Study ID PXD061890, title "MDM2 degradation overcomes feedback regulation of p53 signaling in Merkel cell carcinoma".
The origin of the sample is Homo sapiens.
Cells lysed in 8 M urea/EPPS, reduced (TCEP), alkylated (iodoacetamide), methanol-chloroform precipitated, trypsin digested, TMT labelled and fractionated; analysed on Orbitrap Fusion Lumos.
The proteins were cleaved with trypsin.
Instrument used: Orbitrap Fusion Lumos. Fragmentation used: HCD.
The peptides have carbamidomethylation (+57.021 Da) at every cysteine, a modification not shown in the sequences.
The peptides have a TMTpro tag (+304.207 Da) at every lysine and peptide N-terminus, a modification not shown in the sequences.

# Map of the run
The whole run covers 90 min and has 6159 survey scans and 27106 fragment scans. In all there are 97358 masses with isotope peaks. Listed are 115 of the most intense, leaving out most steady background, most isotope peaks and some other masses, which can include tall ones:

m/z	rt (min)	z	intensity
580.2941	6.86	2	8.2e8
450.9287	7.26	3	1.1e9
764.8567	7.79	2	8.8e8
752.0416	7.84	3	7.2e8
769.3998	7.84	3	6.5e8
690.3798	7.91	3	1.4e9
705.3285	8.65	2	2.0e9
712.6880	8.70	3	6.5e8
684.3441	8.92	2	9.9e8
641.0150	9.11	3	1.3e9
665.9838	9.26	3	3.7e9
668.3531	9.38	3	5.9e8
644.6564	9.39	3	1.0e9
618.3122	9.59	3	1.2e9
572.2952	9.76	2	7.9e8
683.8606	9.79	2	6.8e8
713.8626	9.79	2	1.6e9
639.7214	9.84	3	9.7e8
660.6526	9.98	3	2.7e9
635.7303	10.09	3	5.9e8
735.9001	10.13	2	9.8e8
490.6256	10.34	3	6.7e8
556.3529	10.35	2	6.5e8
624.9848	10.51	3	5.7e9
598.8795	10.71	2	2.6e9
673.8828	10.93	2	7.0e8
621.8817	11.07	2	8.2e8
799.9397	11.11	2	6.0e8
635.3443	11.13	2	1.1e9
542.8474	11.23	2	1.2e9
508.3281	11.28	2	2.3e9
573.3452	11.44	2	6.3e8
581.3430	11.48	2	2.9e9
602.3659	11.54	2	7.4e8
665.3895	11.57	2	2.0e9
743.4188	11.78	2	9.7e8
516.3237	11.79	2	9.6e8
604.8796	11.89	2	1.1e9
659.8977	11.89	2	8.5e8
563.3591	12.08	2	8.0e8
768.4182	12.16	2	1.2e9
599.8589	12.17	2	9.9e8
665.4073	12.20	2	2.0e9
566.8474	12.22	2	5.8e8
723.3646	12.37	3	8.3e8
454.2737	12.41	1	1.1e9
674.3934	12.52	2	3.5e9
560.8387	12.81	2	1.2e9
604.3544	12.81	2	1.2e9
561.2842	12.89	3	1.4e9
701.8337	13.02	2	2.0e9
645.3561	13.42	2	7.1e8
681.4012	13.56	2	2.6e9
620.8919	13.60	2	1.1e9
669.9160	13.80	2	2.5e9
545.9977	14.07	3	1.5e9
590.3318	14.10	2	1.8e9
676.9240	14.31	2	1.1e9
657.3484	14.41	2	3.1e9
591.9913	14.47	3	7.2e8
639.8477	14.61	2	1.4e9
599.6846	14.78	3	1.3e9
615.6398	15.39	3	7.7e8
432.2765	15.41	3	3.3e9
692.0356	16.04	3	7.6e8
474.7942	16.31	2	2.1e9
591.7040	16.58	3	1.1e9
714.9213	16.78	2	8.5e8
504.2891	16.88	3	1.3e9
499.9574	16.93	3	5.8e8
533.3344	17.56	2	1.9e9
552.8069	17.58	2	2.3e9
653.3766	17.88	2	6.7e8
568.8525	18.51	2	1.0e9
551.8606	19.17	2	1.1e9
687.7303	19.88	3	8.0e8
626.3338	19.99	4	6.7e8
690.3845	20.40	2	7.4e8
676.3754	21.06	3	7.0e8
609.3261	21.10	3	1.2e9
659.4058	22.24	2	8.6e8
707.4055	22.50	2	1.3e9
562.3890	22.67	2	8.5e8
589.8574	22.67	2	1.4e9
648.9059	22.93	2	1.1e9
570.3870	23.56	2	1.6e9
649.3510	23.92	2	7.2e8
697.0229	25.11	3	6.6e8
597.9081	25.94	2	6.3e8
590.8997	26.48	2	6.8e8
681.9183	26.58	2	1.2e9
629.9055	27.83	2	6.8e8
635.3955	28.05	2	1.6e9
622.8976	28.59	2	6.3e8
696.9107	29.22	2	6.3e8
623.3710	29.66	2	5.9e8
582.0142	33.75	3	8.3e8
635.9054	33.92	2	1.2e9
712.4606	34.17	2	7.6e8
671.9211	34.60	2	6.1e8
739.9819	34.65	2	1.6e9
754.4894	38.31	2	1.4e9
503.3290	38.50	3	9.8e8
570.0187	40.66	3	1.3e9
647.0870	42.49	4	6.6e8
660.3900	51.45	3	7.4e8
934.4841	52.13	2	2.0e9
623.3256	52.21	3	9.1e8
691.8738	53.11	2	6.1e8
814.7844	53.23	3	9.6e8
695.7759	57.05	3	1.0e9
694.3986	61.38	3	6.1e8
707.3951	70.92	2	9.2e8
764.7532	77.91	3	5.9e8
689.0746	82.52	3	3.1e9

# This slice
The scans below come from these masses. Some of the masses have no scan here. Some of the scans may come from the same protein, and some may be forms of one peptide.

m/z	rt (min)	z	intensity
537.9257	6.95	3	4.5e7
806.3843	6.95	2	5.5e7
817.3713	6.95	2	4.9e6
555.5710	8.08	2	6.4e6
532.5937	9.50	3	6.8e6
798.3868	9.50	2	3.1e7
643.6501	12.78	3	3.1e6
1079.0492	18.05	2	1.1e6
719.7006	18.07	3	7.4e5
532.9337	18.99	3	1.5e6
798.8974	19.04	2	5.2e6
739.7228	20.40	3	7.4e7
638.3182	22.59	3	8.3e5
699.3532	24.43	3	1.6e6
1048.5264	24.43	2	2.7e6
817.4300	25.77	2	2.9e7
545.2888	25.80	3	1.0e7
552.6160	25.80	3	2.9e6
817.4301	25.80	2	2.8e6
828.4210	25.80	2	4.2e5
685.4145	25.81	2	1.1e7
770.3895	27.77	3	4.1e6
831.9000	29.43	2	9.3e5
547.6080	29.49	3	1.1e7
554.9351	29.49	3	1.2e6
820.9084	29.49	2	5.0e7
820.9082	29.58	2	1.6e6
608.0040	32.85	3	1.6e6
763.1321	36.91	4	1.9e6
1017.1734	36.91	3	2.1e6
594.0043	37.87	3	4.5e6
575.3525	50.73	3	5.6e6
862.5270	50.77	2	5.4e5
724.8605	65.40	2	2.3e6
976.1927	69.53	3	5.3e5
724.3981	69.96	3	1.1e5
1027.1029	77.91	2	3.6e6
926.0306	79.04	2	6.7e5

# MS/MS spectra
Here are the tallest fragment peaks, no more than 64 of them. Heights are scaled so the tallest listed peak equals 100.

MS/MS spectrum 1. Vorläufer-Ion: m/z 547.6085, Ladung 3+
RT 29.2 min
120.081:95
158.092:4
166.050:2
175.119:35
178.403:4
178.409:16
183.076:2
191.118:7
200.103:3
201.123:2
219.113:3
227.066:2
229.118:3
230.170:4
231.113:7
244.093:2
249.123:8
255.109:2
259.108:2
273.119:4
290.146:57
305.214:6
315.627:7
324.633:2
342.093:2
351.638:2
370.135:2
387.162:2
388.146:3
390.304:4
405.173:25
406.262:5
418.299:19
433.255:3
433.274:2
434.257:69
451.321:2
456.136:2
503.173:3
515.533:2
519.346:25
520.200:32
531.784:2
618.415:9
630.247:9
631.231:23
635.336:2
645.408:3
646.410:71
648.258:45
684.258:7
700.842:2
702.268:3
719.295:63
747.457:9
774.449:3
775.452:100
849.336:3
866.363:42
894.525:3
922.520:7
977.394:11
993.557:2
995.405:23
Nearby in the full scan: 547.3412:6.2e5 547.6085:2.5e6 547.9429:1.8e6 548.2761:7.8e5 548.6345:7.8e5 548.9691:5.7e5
ID: ELVEFAQDDDR - 99%
Annotated peaks: y(1) 175.119; y(2) 290.146; y(3) 405.173; y(4) 520.200; y(5) 648.258; y(5)(2+) 324.633; y(6) 719.295; y(7) 866.363; y(8) 995.405; b(1) 434.257; b(3) 646.410; b(4) 775.452; b(5) 922.520; b(6) 993.557; y(1)-NH3 158.092; y(2)-NH3 273.119; y(3)-H2O 387.162; y(3)-NH3 388.146; y(4)-NH3 503.173; y(5)-H2O 630.247; y(5)-NH3 631.231; y(5)-H2O(2+) 315.627; y(6)-NH3 702.268; y(6)-NH3(2+) 351.638; y(7)-NH3 849.336; y(8)-H2O 977.394; a(1) 406.262; a(2) 519.346; a(3) 618.415; a(4) 747.457; a(5) 894.525; internal-FA-CO 191.118; internal-AQ 200.103; internal-VE-CO 201.123; internal-FA 219.113; internal-VE 229.118; internal-QD 244.093; Imm-F 120.081; tag ion 305.214

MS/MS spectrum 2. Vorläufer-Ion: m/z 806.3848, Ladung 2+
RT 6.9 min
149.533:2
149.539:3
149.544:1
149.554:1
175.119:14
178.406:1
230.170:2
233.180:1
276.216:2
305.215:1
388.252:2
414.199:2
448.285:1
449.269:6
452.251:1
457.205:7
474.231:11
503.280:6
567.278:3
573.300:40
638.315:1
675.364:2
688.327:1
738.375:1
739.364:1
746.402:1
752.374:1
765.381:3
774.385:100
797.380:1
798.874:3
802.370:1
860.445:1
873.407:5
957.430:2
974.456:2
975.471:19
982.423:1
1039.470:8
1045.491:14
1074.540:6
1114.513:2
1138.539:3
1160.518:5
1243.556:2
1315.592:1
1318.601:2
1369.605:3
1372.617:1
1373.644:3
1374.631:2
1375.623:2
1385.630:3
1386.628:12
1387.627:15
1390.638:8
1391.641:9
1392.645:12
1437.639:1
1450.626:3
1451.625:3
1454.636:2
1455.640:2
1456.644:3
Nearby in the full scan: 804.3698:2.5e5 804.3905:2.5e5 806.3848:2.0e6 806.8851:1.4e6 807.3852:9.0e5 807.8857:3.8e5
ID: M[+15.9949]DATANDVPSDR - 99%
Annotated peaks: y(1) 175.119; y(4) 474.231; y(5) 573.300; y(6) 688.327; y(7) 802.370; y(8) 873.407; y(9) 974.456; y(10) 1045.491; y(11) 1160.518; b(1) 452.251; b(2) 567.278; b(3) 638.315; b(4) 739.364; b(7) 1039.470; b(8) 1138.539; b(11) 1437.639; y(4)-NH3 457.205; y(9)-NH3 957.430; b(2)-CH4SO 503.280; b(4)-CH4SO 675.364; b(5)-CH4SO 746.402; b(6)-CH4SO 860.445; b(7)-CH4SO 975.471; b(8)-CH4SO 1074.540; b(11)-CH4SO 1373.644; parent-CH4SO(2+) 774.385; parent-H2O(2+) 797.380; tag ion 305.215

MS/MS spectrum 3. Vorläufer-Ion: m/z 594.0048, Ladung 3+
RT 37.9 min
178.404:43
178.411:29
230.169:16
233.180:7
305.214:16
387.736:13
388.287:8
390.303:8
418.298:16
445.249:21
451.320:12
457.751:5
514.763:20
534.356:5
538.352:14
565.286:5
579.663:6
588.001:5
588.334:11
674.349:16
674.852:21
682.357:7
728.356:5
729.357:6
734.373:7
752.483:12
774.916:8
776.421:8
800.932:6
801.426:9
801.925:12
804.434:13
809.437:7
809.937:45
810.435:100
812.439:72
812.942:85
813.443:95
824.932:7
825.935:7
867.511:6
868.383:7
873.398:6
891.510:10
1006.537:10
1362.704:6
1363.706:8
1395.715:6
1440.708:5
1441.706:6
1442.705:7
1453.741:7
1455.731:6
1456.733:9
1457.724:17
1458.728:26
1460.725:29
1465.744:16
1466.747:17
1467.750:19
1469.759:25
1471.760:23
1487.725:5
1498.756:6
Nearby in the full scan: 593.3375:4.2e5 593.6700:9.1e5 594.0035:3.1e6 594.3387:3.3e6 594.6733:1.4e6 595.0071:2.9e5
ID: IGSTIDDTISK with a sodium ion in place of a proton (+21.982 Da) (unlocalised) - 40%
Annotated peaks: y(1) 451.320; y(2) 538.352; y(4) 752.483; y(5)(2+) 445.249; y(10) 1362.704; b(1) 418.298; b(6) 891.510; a(1) 390.303; a(3) 534.356; parent-H2O(3+) 588.001; tag ion 305.214; y(10) 13C 1363.706

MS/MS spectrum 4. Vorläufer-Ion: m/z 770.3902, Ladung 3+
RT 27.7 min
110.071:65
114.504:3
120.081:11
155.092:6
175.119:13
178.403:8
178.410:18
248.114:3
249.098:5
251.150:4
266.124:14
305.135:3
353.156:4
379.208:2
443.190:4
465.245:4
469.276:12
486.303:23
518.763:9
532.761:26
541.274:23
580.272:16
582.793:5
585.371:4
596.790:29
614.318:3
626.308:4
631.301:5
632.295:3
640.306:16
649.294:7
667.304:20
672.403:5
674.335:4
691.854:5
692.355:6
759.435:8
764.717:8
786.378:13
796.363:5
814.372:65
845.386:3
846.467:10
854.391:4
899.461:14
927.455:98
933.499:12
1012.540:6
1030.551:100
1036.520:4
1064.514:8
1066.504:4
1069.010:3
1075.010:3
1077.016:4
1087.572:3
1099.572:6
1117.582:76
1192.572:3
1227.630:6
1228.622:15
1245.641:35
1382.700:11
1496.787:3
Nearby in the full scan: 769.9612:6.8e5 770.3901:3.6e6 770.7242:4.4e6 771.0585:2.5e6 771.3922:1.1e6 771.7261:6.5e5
ID: CDSFLHQSPSSSSVPTLR - 99%
Annotated peaks: y(1) 175.119; y(4) 486.303; y(5) 585.371; y(6) 672.403; y(7) 759.435; y(8) 846.467; y(9) 933.499; y(10) 1030.551; y(11) 1117.582; y(12) 1245.641; y(13) 1382.700; y(13)(2+) 691.854; b(1) 465.245; b(2) 580.272; b(3) 667.304; b(4) 814.372; b(5) 927.455; b(6) 1064.514; b(6)(2+) 532.761; b(7) 1192.572; b(7)(2+) 596.790; b(8)(2+) 640.306; y(4)-NH3 469.276; y(10)-H2O 1012.540; y(11)-H2O 1099.572; y(12)-H2O 1227.630; y(12)-NH3 1228.622; y(12)-H2O(2+) 614.318; b(3)-H2O 649.294; b(4)-H2O 796.363; b(8)-H2O(2+) 631.301; a(4) 786.378; a(5) 899.461; a(6) 1036.520; parent-NH3(3+) 764.717; internal-LH 251.150; internal-HQ 266.124; internal-HQS 353.156; internal-LHQ 379.208; Imm-H 110.071; Imm-F 120.081; y(13)(2+) 13C 692.355

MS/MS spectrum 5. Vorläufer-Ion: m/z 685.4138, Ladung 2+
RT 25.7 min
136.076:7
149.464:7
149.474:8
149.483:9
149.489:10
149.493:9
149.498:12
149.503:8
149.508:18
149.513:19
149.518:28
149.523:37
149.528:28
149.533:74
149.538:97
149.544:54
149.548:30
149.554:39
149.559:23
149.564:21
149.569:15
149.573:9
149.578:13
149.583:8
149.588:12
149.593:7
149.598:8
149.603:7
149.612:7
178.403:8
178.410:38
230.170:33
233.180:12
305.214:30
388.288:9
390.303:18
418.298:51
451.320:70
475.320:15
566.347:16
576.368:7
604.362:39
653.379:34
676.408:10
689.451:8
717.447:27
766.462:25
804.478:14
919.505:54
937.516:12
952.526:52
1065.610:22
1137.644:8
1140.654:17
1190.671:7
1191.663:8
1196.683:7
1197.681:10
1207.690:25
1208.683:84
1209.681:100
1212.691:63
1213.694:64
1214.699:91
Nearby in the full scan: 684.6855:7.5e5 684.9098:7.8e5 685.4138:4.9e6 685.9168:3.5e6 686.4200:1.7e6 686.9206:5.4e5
ID: LGELSDK - 99%
Annotated peaks: y(1) 451.320; y(2) 566.347; y(3) 653.379; y(4) 766.462; y(6) 952.526; b(1) 418.298; b(2) 475.320; b(3) 604.362; b(4) 717.447; b(5) 804.478; b(6) 919.505; a(1) 390.303; a(3) 576.368; a(4) 689.451; parent-H2O(2+) 676.408; tag ion 305.214

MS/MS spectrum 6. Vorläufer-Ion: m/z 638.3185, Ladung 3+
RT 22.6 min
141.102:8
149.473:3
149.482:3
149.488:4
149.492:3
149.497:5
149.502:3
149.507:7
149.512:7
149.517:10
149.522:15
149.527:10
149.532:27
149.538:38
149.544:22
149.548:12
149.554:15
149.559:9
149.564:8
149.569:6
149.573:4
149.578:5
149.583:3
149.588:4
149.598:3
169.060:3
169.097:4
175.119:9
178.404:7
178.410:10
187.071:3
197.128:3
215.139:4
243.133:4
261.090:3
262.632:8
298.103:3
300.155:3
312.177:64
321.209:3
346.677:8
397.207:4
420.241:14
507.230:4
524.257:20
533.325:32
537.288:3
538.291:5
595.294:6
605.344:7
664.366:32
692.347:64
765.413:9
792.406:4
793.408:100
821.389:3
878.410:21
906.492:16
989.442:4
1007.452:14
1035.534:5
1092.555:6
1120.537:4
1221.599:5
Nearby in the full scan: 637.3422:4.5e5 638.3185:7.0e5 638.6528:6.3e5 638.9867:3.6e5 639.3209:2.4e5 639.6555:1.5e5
ID: DIMEIEGEPAPDHR - 99%
Annotated peaks: y(1) 175.119; y(2) 312.177; y(4) 524.257; y(4)(2+) 262.632; y(5) 595.294; y(6) 692.347; y(6)(2+) 346.677; y(7) 821.389; y(8) 878.410; y(9) 1007.452; y(10) 1120.537; b(1) 420.241; b(2) 533.325; b(3) 664.366; b(4) 793.408; b(5) 906.492; b(6) 1035.534; b(7) 1092.555; b(8) 1221.599; y(4)-NH3 507.230; y(9)-H2O 989.442; a(4) 765.413; internal-PA-CO 141.102; internal-EG-H2O 169.060; internal-PA 169.097; internal-EG 187.071; internal-EI-CO 215.139; internal-EI 243.133; internal-ME 261.090; internal-IEG 300.155

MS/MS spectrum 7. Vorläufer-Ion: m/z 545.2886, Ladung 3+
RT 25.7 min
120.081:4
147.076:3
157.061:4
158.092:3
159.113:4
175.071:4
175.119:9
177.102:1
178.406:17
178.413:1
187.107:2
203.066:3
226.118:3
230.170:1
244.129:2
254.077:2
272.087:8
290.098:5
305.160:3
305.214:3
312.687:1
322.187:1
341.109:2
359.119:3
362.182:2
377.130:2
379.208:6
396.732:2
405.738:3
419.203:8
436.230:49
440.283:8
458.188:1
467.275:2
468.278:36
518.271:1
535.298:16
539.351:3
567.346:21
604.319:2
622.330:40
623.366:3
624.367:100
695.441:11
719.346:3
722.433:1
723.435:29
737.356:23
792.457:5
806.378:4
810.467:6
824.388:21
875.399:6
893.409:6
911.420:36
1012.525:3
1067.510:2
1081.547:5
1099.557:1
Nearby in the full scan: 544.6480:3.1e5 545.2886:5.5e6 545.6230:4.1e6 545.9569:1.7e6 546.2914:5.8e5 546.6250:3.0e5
ID: YVGVSSDSVGGFR - 99%
Annotated peaks: y(1) 175.119; y(2) 322.187; y(3) 379.208; y(4) 436.230; y(5) 535.298; y(6) 622.330; y(7) 737.356; y(8) 824.388; y(9) 911.420; y(11) 1067.510; b(1) 468.278; b(2) 567.346; b(3) 624.367; b(4) 723.435; b(5) 810.467; b(7) 1012.525; b(8) 1099.557; y(1)-NH3 158.092; y(2)-NH3 305.160; y(3)-NH3 362.182; y(4)-NH3 419.203; y(5)-NH3 518.271; y(6)-H2O 604.319; y(7)-H2O 719.346; y(8)-H2O 806.378; y(9)-H2O 893.409; b(5)-H2O 792.457; b(8)-H2O 1081.547; a(1) 440.283; a(2) 539.351; a(4) 695.441; internal-SS-CO 147.076; internal-SS-H2O 157.061; internal-VS-CO 159.113; internal-SS 175.071; internal-VS 187.107; internal-SD 203.066; internal-GVS-H2O 226.118; internal-GVS 244.129; internal-SSD-H2O 272.087; internal-SSD 290.098; internal-SSDS 377.130; Imm-F 120.081; tag ion 305.214

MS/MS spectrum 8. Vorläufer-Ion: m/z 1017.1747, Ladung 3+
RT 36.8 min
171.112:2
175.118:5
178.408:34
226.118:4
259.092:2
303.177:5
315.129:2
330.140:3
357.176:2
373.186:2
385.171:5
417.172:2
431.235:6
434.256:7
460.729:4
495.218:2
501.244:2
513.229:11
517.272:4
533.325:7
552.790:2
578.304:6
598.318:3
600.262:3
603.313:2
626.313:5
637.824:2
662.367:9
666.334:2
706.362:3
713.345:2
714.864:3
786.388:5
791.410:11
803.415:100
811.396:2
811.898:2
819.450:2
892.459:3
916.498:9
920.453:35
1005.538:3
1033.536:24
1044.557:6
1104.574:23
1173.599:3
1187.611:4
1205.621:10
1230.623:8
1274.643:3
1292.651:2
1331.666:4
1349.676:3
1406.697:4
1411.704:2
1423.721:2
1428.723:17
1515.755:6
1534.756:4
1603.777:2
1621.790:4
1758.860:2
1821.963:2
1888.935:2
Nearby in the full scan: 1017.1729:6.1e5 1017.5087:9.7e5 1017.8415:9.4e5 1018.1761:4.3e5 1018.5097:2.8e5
ID: EVEEELATSGGQSPTGEQIPQFQQR - 99%
Annotated peaks: y(1) 175.118; y(2) 303.177; y(3) 431.235; y(4) 578.304; y(5) 706.362; y(6) 803.415; y(7) 916.498; y(8) 1044.557; y(9) 1173.599; y(10) 1230.623; y(11) 1331.666; y(11)(2+) 666.334; y(12) 1428.723; y(12)(2+) 714.864; y(13) 1515.755; b(1) 434.256; b(2) 533.325; b(3) 662.367; b(4) 791.410; b(5) 920.453; b(6) 1033.536; b(7) 1104.574; b(8) 1205.621; b(9) 1292.651; b(10) 1349.676; b(11) 1406.697; b(12) 1534.756; b(13) 1621.790; y(6)-NH3 786.388; y(12)-NH3 1411.704; b(8)-H2O 1187.611; b(9)-H2O 1274.643; b(13)-H2O 1603.777; a(5) 892.459; a(6) 1005.538; internal-PQ 226.118; internal-EE 259.092; internal-GEQ 315.129; internal-SGGQ 330.140; internal-PQF 373.186; internal-PTGE 385.171; internal-PQFQ 501.244; internal-PTGEQ 513.229; internal-PTGEQI 626.313

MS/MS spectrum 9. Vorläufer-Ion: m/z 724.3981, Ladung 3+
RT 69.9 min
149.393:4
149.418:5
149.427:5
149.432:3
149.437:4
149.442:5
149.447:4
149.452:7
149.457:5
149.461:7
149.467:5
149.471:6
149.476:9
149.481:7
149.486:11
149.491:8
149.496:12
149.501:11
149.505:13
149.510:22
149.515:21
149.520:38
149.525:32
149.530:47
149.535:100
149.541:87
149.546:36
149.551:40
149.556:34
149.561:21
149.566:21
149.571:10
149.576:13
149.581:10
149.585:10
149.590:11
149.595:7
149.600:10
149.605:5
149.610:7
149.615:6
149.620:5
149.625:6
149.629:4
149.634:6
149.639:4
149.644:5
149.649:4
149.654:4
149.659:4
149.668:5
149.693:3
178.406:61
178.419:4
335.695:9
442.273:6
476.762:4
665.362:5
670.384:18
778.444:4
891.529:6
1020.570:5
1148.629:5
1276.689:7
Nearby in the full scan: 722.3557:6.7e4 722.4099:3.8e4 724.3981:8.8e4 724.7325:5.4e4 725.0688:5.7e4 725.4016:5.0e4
ID: HLDPQGAQELLEFTIR - 90%
Annotated peaks: y(5) 665.362; y(6) 778.444; y(7) 891.529; y(8) 1020.570; y(9) 1148.629; y(11) 1276.689; b(1) 442.273; b(3) 670.384; b(3)(2+) 335.695; b(6)(2+) 476.762

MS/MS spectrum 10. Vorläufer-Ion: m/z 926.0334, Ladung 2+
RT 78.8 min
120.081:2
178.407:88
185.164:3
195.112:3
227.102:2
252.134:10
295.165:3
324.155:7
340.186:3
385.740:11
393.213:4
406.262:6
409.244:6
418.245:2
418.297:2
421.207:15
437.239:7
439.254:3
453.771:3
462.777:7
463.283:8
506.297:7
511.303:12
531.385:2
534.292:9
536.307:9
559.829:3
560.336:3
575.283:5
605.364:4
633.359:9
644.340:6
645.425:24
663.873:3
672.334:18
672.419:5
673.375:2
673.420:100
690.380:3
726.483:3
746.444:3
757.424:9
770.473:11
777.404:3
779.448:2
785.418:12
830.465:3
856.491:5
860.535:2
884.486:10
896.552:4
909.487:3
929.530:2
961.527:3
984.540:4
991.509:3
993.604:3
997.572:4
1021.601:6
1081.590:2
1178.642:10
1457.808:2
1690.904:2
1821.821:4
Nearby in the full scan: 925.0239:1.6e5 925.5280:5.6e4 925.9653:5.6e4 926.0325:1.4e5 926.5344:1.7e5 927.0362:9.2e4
ID: unknown

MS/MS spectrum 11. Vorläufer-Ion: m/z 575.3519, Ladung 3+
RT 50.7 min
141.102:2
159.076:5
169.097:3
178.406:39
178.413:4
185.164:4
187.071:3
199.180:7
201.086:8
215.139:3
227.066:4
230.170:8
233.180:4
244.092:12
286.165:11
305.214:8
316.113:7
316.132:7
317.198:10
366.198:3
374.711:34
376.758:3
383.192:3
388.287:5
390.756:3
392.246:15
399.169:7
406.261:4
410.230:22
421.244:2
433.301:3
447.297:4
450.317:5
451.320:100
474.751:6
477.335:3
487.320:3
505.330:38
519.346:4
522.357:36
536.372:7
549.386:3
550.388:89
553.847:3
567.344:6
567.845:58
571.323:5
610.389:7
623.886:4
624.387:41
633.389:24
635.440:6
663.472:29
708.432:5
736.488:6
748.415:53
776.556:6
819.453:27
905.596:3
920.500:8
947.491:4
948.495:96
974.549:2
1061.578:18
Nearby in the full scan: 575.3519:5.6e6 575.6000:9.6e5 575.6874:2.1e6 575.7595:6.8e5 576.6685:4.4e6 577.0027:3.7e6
ID: SIQDAELLVK - 99%
Annotated peaks: y(1) 451.320; y(2) 550.388; y(3) 663.472; y(4) 776.556; y(5) 905.596; b(1) 392.246; b(2) 505.330; b(3) 633.389; b(4) 748.415; b(5) 819.453; b(6) 948.495; b(7) 1061.578; b(2)-H2O 487.320; a(2) 477.335; a(6) 920.500; internal-DA-CO 159.076; internal-DA 187.071; internal-AE 201.086; internal-QD 244.092; internal-DAE 316.113; tag ion 305.214

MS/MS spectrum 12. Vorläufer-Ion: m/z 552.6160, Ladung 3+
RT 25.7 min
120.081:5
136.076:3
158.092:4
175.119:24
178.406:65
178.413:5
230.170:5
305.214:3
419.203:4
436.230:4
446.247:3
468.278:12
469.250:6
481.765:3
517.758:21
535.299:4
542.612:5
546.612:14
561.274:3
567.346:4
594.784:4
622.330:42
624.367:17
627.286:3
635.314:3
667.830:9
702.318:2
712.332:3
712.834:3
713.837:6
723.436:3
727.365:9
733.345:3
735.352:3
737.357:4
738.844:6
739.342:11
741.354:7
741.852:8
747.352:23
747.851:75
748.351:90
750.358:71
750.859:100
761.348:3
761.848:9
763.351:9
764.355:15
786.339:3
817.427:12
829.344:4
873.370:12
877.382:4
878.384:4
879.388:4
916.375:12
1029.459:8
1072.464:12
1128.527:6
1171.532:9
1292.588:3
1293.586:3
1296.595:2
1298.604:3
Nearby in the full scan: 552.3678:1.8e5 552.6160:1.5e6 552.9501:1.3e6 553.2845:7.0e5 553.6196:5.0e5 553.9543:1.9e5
Compared with scan 7, this peptide measures about 21.98 Da heavier. Recurring here: scan 7's b(1), b(2), b(3), b(4), y(1), y(4), y(5) and y(6).
ID: YVGVSSDSVGGFR, carrying a sodium ion in place of a proton (+21.982 Da) at an undetermined site - 90%
Annotated peaks: y(1) 175.119; y(4) 436.230; y(5) 535.299; y(6) 622.330; y(12)(2+) 594.784; b(1) 468.278; b(2) 567.346; b(3) 624.367; b(4) 723.436; y(1)-NH3 158.092; y(4)-NH3 419.203; y(8)-NH3 829.344; y(9)-NH3 916.375; y(11)-NH3 1072.464; y(12)-NH3 1171.532; parent-H2O(3+) 546.612; Imm-F 120.081; Imm-Y 136.076; tag ion 305.214

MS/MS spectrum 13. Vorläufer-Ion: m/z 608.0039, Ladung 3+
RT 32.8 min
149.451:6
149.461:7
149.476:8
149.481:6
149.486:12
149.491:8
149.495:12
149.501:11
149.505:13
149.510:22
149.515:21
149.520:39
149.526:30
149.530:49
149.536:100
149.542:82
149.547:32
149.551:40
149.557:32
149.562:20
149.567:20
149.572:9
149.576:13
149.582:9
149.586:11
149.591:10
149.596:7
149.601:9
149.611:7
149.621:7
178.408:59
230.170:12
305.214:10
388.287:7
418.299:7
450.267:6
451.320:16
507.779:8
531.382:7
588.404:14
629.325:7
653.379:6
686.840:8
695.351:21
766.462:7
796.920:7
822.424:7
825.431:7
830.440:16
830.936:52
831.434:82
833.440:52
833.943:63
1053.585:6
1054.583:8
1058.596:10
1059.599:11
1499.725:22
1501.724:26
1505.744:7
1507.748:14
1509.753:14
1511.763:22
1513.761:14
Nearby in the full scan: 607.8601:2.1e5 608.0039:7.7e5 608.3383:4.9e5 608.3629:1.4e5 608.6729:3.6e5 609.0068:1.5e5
ID: no peptide assigned

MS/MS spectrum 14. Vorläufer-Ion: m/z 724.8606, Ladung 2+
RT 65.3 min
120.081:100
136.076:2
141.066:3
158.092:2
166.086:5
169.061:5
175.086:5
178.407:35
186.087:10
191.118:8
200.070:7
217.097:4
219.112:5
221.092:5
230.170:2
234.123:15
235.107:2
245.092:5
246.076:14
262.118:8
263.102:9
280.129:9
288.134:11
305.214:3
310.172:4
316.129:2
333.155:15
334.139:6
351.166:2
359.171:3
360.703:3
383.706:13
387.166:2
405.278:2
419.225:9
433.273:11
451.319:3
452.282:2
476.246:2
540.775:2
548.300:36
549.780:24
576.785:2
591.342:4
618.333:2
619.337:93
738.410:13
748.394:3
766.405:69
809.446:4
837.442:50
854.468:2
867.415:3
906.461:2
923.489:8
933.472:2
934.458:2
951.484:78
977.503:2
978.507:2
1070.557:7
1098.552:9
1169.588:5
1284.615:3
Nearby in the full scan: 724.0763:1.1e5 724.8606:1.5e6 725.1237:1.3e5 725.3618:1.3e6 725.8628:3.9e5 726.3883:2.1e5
ID: QDAFANFANF - 99%
Annotated peaks: y(1) 166.086; y(2) 280.129; y(3) 351.166; b(1) 433.273; b(2) 548.300; b(3) 619.337; b(4) 766.405; b(5) 837.442; b(6) 951.484; b(7) 1098.552; b(8) 1169.588; y(2)-H2O 262.118; y(2)-NH3 263.102; y(3)-H2O 333.155; y(3)-NH3 334.139; b(4)-H2O 748.394; b(6)-H2O 933.472; b(6)-NH3 934.458; a(1) 405.278; a(3) 591.342; a(4) 738.410; a(5) 809.446; a(6) 923.489; a(7) 1070.557; internal-AN-CO 158.092; internal-AN 186.087; internal-AF-CO 191.118; internal-AF 219.112; Imm-F 120.081; tag ion 305.214

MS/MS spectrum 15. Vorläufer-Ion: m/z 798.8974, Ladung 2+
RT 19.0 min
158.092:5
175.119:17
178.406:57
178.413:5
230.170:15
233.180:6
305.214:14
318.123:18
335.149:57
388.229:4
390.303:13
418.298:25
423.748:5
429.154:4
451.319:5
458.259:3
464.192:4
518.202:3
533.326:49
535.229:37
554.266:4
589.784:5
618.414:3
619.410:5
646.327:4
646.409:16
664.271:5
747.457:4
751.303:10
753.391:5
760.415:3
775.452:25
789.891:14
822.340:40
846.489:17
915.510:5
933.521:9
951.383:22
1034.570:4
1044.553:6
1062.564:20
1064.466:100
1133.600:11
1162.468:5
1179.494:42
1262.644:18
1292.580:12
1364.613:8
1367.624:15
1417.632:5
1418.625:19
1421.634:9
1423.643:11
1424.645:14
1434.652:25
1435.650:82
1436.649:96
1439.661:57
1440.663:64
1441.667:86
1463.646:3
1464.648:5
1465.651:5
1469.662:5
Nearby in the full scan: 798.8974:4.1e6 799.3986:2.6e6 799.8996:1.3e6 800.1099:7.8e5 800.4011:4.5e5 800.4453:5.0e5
ID: LDIEASEAECR - 99%
Annotated peaks: y(1) 175.119; y(2) 335.149; y(3) 464.192; y(4) 535.229; y(5) 664.271; y(6) 751.303; y(7) 822.340; y(8) 951.383; y(9) 1064.466; y(10) 1179.494; b(1) 418.298; b(2) 533.326; b(3) 646.409; b(4) 775.452; b(5) 846.489; b(6) 933.521; b(7) 1062.564; b(8) 1133.600; b(9) 1262.644; y(1)-NH3 158.092; y(2)-NH3 318.123; y(4)-NH3 518.202; y(10)-NH3 1162.468; b(6)-H2O 915.510; b(7)-H2O 1044.553; a(1) 390.303; a(3) 618.414; a(4) 747.457; a(7) 1034.570; parent-H2O(2+) 789.891; tag ion 305.214

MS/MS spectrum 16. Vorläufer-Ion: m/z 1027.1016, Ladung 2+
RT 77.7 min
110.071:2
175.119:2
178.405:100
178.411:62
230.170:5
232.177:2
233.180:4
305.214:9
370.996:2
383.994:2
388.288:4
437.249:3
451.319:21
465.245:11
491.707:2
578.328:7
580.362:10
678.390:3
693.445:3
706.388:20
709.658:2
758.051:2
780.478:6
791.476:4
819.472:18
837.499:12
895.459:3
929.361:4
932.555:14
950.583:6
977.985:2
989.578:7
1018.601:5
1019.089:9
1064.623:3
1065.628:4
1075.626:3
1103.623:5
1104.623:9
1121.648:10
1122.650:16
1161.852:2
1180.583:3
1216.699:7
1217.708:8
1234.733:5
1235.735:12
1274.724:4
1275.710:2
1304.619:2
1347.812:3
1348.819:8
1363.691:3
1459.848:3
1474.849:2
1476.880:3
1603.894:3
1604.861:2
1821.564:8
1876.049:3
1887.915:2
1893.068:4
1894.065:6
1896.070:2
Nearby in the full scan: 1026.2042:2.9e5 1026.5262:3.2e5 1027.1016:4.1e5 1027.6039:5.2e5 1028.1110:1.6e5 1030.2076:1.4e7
ID: CLQLLGNLGSLEK - 99%
Annotated peaks: y(1) 451.319; y(2) 580.362; y(3) 693.445; y(4) 780.478; y(5) 837.499; y(6) 950.583; y(7) 1064.623; y(8) 1121.648; y(9) 1234.733; y(10) 1347.812; b(1) 465.245; b(2) 578.328; b(3) 706.388; b(4) 819.472; b(5) 932.555; b(6) 989.578; b(7) 1103.623; b(8) 1216.699; y(8)-NH3 1104.623; y(9)-NH3 1217.708; a(1) 437.249; a(3) 678.390; a(4) 791.476; a(7) 1075.626; tag ion 305.214

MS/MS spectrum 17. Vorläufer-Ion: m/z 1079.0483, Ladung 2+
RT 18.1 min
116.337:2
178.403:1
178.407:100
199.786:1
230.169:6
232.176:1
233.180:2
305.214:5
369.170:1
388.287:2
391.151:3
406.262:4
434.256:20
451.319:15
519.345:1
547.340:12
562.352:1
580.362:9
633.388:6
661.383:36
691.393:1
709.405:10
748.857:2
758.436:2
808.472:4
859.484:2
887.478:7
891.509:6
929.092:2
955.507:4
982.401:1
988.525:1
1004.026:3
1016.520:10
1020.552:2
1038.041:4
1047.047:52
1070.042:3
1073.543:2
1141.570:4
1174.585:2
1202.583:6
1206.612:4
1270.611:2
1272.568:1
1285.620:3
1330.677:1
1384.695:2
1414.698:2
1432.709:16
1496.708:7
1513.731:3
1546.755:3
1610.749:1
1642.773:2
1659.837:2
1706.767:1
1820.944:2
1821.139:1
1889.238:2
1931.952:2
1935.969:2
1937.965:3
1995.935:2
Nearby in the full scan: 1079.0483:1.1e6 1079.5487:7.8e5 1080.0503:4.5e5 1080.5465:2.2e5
ID: ELNPEEGEM[+15.9949]VEEK - 99%
Annotated peaks: y(1) 451.319; y(2) 580.362; y(3) 709.405; y(4) 808.472; y(5) 955.507; y(7) 1141.570; y(8) 1270.611; y(10) 1496.708; y(10)(2+) 748.857; y(11) 1610.749; b(1) 434.256; b(2) 547.340; b(3) 661.383; b(4) 758.436; b(5) 887.478; b(6) 1016.520; b(7) 1073.543; b(8) 1202.583; b(12) 1706.767; y(2)-H2O 562.352; y(3)-H2O 691.393; y(5)-CH4SO 891.509; y(6)-CH4SO 1020.552; y(8)-CH4SO 1206.612; y(10)-CH4SO 1432.709; y(11)-CH4SO 1546.755; y(12)-CH4SO 1659.837; b(9)-CH4SO 1285.620; b(10)-CH4SO 1384.695; b(11)-CH4SO 1513.731; b(12)-CH4SO 1642.773; a(1) 406.262; a(2) 519.345; a(3) 633.388; a(5) 859.484; a(6) 988.525; a(8) 1174.585; parent-CH4SO(2+) 1047.047; parent-H2O(2+) 1070.042; tag ion 305.214

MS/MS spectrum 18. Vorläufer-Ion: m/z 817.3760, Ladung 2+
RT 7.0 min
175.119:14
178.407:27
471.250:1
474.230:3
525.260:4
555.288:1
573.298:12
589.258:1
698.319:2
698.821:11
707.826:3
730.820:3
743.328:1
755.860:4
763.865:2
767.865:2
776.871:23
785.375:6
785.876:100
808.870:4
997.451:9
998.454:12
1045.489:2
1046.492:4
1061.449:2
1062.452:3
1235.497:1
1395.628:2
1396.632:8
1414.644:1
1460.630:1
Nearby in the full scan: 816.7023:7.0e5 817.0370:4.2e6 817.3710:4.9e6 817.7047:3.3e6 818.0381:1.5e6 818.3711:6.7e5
ID: M[+15.9949]DATANDVPSDR with a sodium ion in place of a proton (+21.982 Da) (unlocalised) - 40%
Annotated peaks: y(1) 175.119; y(4) 474.230; y(5) 573.298; y(10) 1045.489; b(2) 589.258; b(7) 1061.449; y(5)-H2O 555.288; b(2)-CH4SO 525.260; b(4)-H2O 743.328; b(7)-CH4SO 997.451; b(11)-CH4SO 1395.628; parent-CH4SO(2+) 785.375

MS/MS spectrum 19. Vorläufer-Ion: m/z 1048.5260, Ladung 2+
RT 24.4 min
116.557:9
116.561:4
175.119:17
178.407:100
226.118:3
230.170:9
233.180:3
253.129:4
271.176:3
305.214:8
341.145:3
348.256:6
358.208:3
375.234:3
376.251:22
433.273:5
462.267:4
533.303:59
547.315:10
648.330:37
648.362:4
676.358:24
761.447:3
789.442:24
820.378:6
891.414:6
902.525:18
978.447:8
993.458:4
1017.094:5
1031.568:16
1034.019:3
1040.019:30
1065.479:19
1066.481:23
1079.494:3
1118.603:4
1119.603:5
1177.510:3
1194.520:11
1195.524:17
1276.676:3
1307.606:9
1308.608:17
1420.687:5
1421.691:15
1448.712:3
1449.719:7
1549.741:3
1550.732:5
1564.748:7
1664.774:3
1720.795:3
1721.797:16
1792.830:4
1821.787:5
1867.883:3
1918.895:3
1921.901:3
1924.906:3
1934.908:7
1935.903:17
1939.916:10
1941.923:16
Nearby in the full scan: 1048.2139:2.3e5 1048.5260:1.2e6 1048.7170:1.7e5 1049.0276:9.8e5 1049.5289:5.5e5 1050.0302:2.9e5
ID: AGNELLESSAGDDASSLR - 99%
Annotated peaks: y(1) 175.119; y(3) 375.234; y(4) 462.267; y(5) 533.303; y(6) 648.330; y(8) 820.378; y(9) 891.414; y(10) 978.447; y(11) 1065.479; y(12) 1194.520; y(13) 1307.606; y(14) 1420.687; y(15) 1549.741; y(17) 1720.795; b(1) 376.251; b(2) 433.273; b(3) 547.315; b(4) 676.358; b(5) 789.442; b(6) 902.525; b(7) 1031.568; b(8) 1118.603; b(10) 1276.676; b(12) 1448.712; y(2)-NH3 271.176; y(3)-NH3 358.208; a(1) 348.256; a(4) 648.362; a(5) 761.447; parent-NH3(2+) 1040.019; tag ion 305.214; y(11) 13C 1066.481; b(8) 13C 1119.603

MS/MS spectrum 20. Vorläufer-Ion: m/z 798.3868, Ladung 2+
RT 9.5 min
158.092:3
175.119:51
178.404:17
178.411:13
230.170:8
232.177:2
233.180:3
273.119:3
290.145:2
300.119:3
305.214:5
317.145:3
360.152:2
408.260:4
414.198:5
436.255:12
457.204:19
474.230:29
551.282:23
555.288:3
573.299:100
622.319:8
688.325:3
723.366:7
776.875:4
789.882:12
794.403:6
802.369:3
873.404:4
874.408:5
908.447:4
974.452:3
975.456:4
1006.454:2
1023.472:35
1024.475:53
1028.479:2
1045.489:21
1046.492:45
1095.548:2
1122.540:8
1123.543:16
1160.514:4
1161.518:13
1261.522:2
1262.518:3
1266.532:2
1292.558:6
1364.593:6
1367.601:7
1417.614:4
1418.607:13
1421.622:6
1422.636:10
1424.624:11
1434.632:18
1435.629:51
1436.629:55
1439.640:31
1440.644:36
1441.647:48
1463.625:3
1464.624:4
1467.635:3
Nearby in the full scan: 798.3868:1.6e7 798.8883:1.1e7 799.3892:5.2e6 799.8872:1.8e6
Relative to scan 2, the neutral mass is about 16.00 Da lighter. Recurring here: that scan's y(4), y(5), y(6), y(7), y(8), y(9), y(10) and y(11). Shifted by that mass: scan 2's b(1) to 436.255, b(2) to 551.282, b(3) to 622.319, b(4) to 723.366, b(7) to 1023.472.
ID: MDATANDVPSDR - 99%
Annotated peaks: y(1) 175.119; y(2) 290.145; y(4) 474.230; y(5) 573.299; y(6) 688.325; y(7) 802.369; y(8) 873.404; y(9) 974.452; y(10) 1045.489; y(11) 1160.514; b(1) 436.255; b(2) 551.282; b(3) 622.319; b(4) 723.366; b(5) 794.403; b(6) 908.447; b(7) 1023.472; b(8) 1122.540; y(1)-NH3 158.092; y(2)-NH3 273.119; y(3)-NH3 360.152; y(4)-NH3 457.204; y(5)-H2O 555.288; b(7)-NH3 1006.454; a(1) 408.260; internal-PSD 300.119; tag ion 305.214

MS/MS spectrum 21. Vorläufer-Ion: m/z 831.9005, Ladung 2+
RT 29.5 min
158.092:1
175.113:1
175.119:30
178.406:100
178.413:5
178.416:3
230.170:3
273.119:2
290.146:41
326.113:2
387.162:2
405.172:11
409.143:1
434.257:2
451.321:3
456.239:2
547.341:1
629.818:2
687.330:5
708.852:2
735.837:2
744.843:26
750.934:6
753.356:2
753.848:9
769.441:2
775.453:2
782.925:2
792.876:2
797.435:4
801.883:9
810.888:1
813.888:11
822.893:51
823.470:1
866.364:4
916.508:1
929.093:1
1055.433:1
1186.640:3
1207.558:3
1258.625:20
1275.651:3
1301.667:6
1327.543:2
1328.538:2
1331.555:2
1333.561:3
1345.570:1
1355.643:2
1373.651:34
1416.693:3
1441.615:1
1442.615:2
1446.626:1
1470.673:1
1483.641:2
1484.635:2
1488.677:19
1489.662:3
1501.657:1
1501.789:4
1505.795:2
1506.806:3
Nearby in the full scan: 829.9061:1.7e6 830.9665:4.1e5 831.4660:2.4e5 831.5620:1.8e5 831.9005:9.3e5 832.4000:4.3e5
Against scan 1, this peptide measures about 21.98 Da heavier. The peaks in common include scan 1's b(1), y(1), y(2), y(3) and y(7). Shifted by that mass: scan 1's b(4) to 797.435.
ID: ELVEFAQDDDR + a sodium ion in place of a proton (+21.982 Da) (site open) - 90%
Annotated peaks: y(1) 175.119; y(2) 290.146; y(3) 405.172; y(7) 866.364; b(1) 434.257; b(2) 547.341; b(4) 797.435; b(8) 1258.625; b(9) 1373.651; b(10) 1488.677; y(1)-NH3 158.092; y(2)-NH3 273.119; y(3)-H2O 387.162; b(9)-H2O 1355.643; b(10)-H2O 1470.673; a(4) 769.441; parent-H2O(2+) 822.893

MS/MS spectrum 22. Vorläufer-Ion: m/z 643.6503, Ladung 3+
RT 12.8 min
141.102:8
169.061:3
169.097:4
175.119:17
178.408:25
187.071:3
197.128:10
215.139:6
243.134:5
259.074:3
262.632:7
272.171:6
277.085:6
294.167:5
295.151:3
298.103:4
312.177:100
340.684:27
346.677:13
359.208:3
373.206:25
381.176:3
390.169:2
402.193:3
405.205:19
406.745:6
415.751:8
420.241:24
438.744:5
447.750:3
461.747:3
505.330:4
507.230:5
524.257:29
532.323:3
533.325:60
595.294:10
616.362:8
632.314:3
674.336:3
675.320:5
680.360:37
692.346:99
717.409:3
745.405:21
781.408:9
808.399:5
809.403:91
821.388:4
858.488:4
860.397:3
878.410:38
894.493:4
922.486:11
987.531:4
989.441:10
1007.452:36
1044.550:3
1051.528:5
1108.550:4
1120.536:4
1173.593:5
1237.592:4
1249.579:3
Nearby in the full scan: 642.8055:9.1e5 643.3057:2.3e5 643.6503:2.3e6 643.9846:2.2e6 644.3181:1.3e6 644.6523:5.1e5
Relative to scan 6, this peptide measures about 16.00 Da heavier. The peaks in common include that scan's y(4)(2+), y(5), y(6), y(6)(2+), y(7), y(8), y(9) and y(10). Shifted by that mass: scan 6's b(3) to 680.360, b(4) to 809.403, b(5) to 922.486, b(6) to 1051.528, b(7) to 1108.550.
ID: DIM[+15.9949]EIEGEPAPDHR - 99%
Annotated peaks: y(1) 175.119; y(2) 312.177; y(4) 524.257; y(4)(2+) 262.632; y(5) 595.294; y(6) 692.346; y(6)(2+) 346.677; y(7) 821.388; y(8) 878.410; y(9) 1007.452; y(10) 1120.536; y(11) 1249.579; b(1) 420.241; b(2) 533.325; b(3) 680.360; b(4) 809.403; b(5) 922.486; b(6) 1051.528; b(7) 1108.550; b(8) 1237.592; y(2)-H2O 294.167; y(2)-NH3 295.151; y(4)-NH3 507.230; y(6)-H2O 674.336; y(6)-NH3 675.320; y(7)-H2O(2+) 402.193; y(8)-H2O 860.397; y(9)-H2O 989.441; b(3)-CH4SO 616.362; b(4)-CH4SO 745.405; b(5)-CH4SO 858.488; b(6)-CH4SO 987.531; b(7)-CH4SO 1044.550; b(8)-CH4SO 1173.593; a(2) 505.330; a(4) 781.408; a(5) 894.493; internal-PA-CO 141.102; internal-EG-H2O 169.061; internal-PA 169.097; internal-EG 187.071; internal-EI-CO 215.139; internal-EI 243.134; internal-M[+15.9949]E-H2O 259.074; internal-M[+15.9949]E 277.085; internal-PAPD 381.176; internal-IM[+15.9949]E 390.169

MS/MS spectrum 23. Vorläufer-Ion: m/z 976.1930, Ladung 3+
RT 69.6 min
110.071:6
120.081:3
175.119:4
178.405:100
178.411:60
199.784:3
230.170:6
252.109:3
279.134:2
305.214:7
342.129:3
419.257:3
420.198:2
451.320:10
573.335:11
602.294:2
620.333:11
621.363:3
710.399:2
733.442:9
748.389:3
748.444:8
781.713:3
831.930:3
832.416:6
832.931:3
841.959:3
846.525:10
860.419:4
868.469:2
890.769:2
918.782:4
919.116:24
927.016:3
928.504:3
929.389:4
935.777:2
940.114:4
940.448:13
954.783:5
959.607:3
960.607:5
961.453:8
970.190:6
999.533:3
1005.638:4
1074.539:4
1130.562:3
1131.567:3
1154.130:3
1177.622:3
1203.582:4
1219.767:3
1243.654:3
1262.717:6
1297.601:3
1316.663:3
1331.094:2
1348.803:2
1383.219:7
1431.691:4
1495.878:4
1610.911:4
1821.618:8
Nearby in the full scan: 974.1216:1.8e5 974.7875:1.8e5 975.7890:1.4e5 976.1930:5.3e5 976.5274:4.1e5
ID: NSNPDEIEIDFETLKPSTLR - 99%
Annotated peaks: y(1) 175.119; y(5) 573.335; y(6) 1005.638; y(8) 1219.767; y(9) 1348.803; y(10) 1495.878; y(10)(2+) 748.444; y(11) 1610.911; y(13)(2+) 927.016; y(17)(2+) 1154.130; b(1) 419.257; b(3) 620.333; b(5) 832.416; b(6) 961.453; b(7) 1074.539; b(8) 1203.582; b(9) 1316.663; b(10) 1431.691; b(15)(2+) 1177.622; parent-H2O(3+) 970.190; internal-PDE 342.129; Imm-F 120.081; tag ion 305.214

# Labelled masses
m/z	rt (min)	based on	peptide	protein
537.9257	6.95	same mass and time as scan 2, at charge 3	M[+15.9949]DATANDVPSDR	PDIA4
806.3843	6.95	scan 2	M[+15.9949]DATANDVPSDR	PDIA4
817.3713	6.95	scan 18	M[+15.9949]DATANDVPSDR with a sodium ion in place of a proton (+21.982 Da) (unlocalised) (only a guess)	PDIA4, if the peptide is right
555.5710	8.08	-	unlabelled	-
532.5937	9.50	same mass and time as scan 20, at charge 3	MDATANDVPSDR	PDIA4
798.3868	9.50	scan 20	MDATANDVPSDR	PDIA4
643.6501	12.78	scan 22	DIM[+15.9949]EIEGEPAPDHR	MACF1
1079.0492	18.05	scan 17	ELNPEEGEM[+15.9949]VEEK	MACF1
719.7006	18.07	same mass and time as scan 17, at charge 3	ELNPEEGEM[+15.9949]VEEK	MACF1
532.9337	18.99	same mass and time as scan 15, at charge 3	LDIEASEAECR	MACF1
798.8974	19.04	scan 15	LDIEASEAECR	MACF1
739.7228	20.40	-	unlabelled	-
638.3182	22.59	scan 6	DIMEIEGEPAPDHR	MACF1
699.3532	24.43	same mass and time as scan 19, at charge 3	AGNELLESSAGDDASSLR	MACF1
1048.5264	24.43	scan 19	AGNELLESSAGDDASSLR	MACF1
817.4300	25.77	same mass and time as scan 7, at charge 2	YVGVSSDSVGGFR	CLINT1
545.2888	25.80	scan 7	YVGVSSDSVGGFR	CLINT1
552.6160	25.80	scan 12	YVGVSSDSVGGFR + a sodium ion in place of a proton (+21.982 Da) (site open)	CLINT1
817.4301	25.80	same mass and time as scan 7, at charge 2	YVGVSSDSVGGFR	CLINT1
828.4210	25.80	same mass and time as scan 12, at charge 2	YVGVSSDSVGGFR with a sodium ion in place of a proton (+21.982 Da); the site is not settled	CLINT1
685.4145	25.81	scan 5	LGELSDK	CLINT1
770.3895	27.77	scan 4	CDSFLHQSPSSSSVPTLR	MACF1
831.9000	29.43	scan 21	ELVEFAQDDDR + a sodium ion in place of a proton (+21.982 Da) (site open)	CLINT1
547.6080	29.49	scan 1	ELVEFAQDDDR	CLINT1
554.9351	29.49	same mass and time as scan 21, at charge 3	ELVEFAQDDDR with a sodium ion in place of a proton (+21.982 Da) (unlocalised)	CLINT1
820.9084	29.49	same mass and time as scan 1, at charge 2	ELVEFAQDDDR	CLINT1
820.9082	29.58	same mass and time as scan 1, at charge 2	ELVEFAQDDDR	CLINT1
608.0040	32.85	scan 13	unlabelled	-
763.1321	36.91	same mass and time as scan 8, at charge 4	EVEEELATSGGQSPTGEQIPQFQQR	MACF1
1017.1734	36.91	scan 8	EVEEELATSGGQSPTGEQIPQFQQR	MACF1
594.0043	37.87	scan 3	IGSTIDDTISK, carrying a sodium ion in place of a proton (+21.982 Da) at an undetermined site (only a guess)	CLINT1, if the peptide is right
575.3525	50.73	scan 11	SIQDAELLVK	MACF1
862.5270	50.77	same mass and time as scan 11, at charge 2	SIQDAELLVK	MACF1
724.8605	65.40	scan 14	QDAFANFANF	CLINT1
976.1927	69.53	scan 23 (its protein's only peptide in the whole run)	NSNPDEIEIDFETLKPSTLR	BRD4 (rests on one peptide)
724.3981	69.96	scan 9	HLDPQGAQELLEFTIR	INTS4
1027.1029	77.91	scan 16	CLQLLGNLGSLEK	INTS4
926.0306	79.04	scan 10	unlabelled	-

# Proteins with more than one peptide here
- Scans 1, 5, 7, 12, 14 and 21: 4 peptides of Clathrin interactor 1 (CLINT1, Q14677). These scans cover residues 134-144, 159-171, 201-207 and 614-623 of its 625 residues. Scan 3 may belong here too.
- Scans 4, 6, 8, 11, 15, 17, 19 and 22: 7 peptides of Microtubule-actin cross-linking factor 1, isoforms 1/2/3/4/5 (MACF1, Q9UPN3). These scans cover residues 1115-1132, 1165-1174, 4067-4080, 5179-5189, 5580-5604, 5849-5861 and 6286-6303 of its 7388 residues.
- Scans 9 and 16: 2 peptides of Integrator complex subunit 4 (INTS4, Q96HW7). These scans cover residues 170-182 and 626-641 of its 963 residues.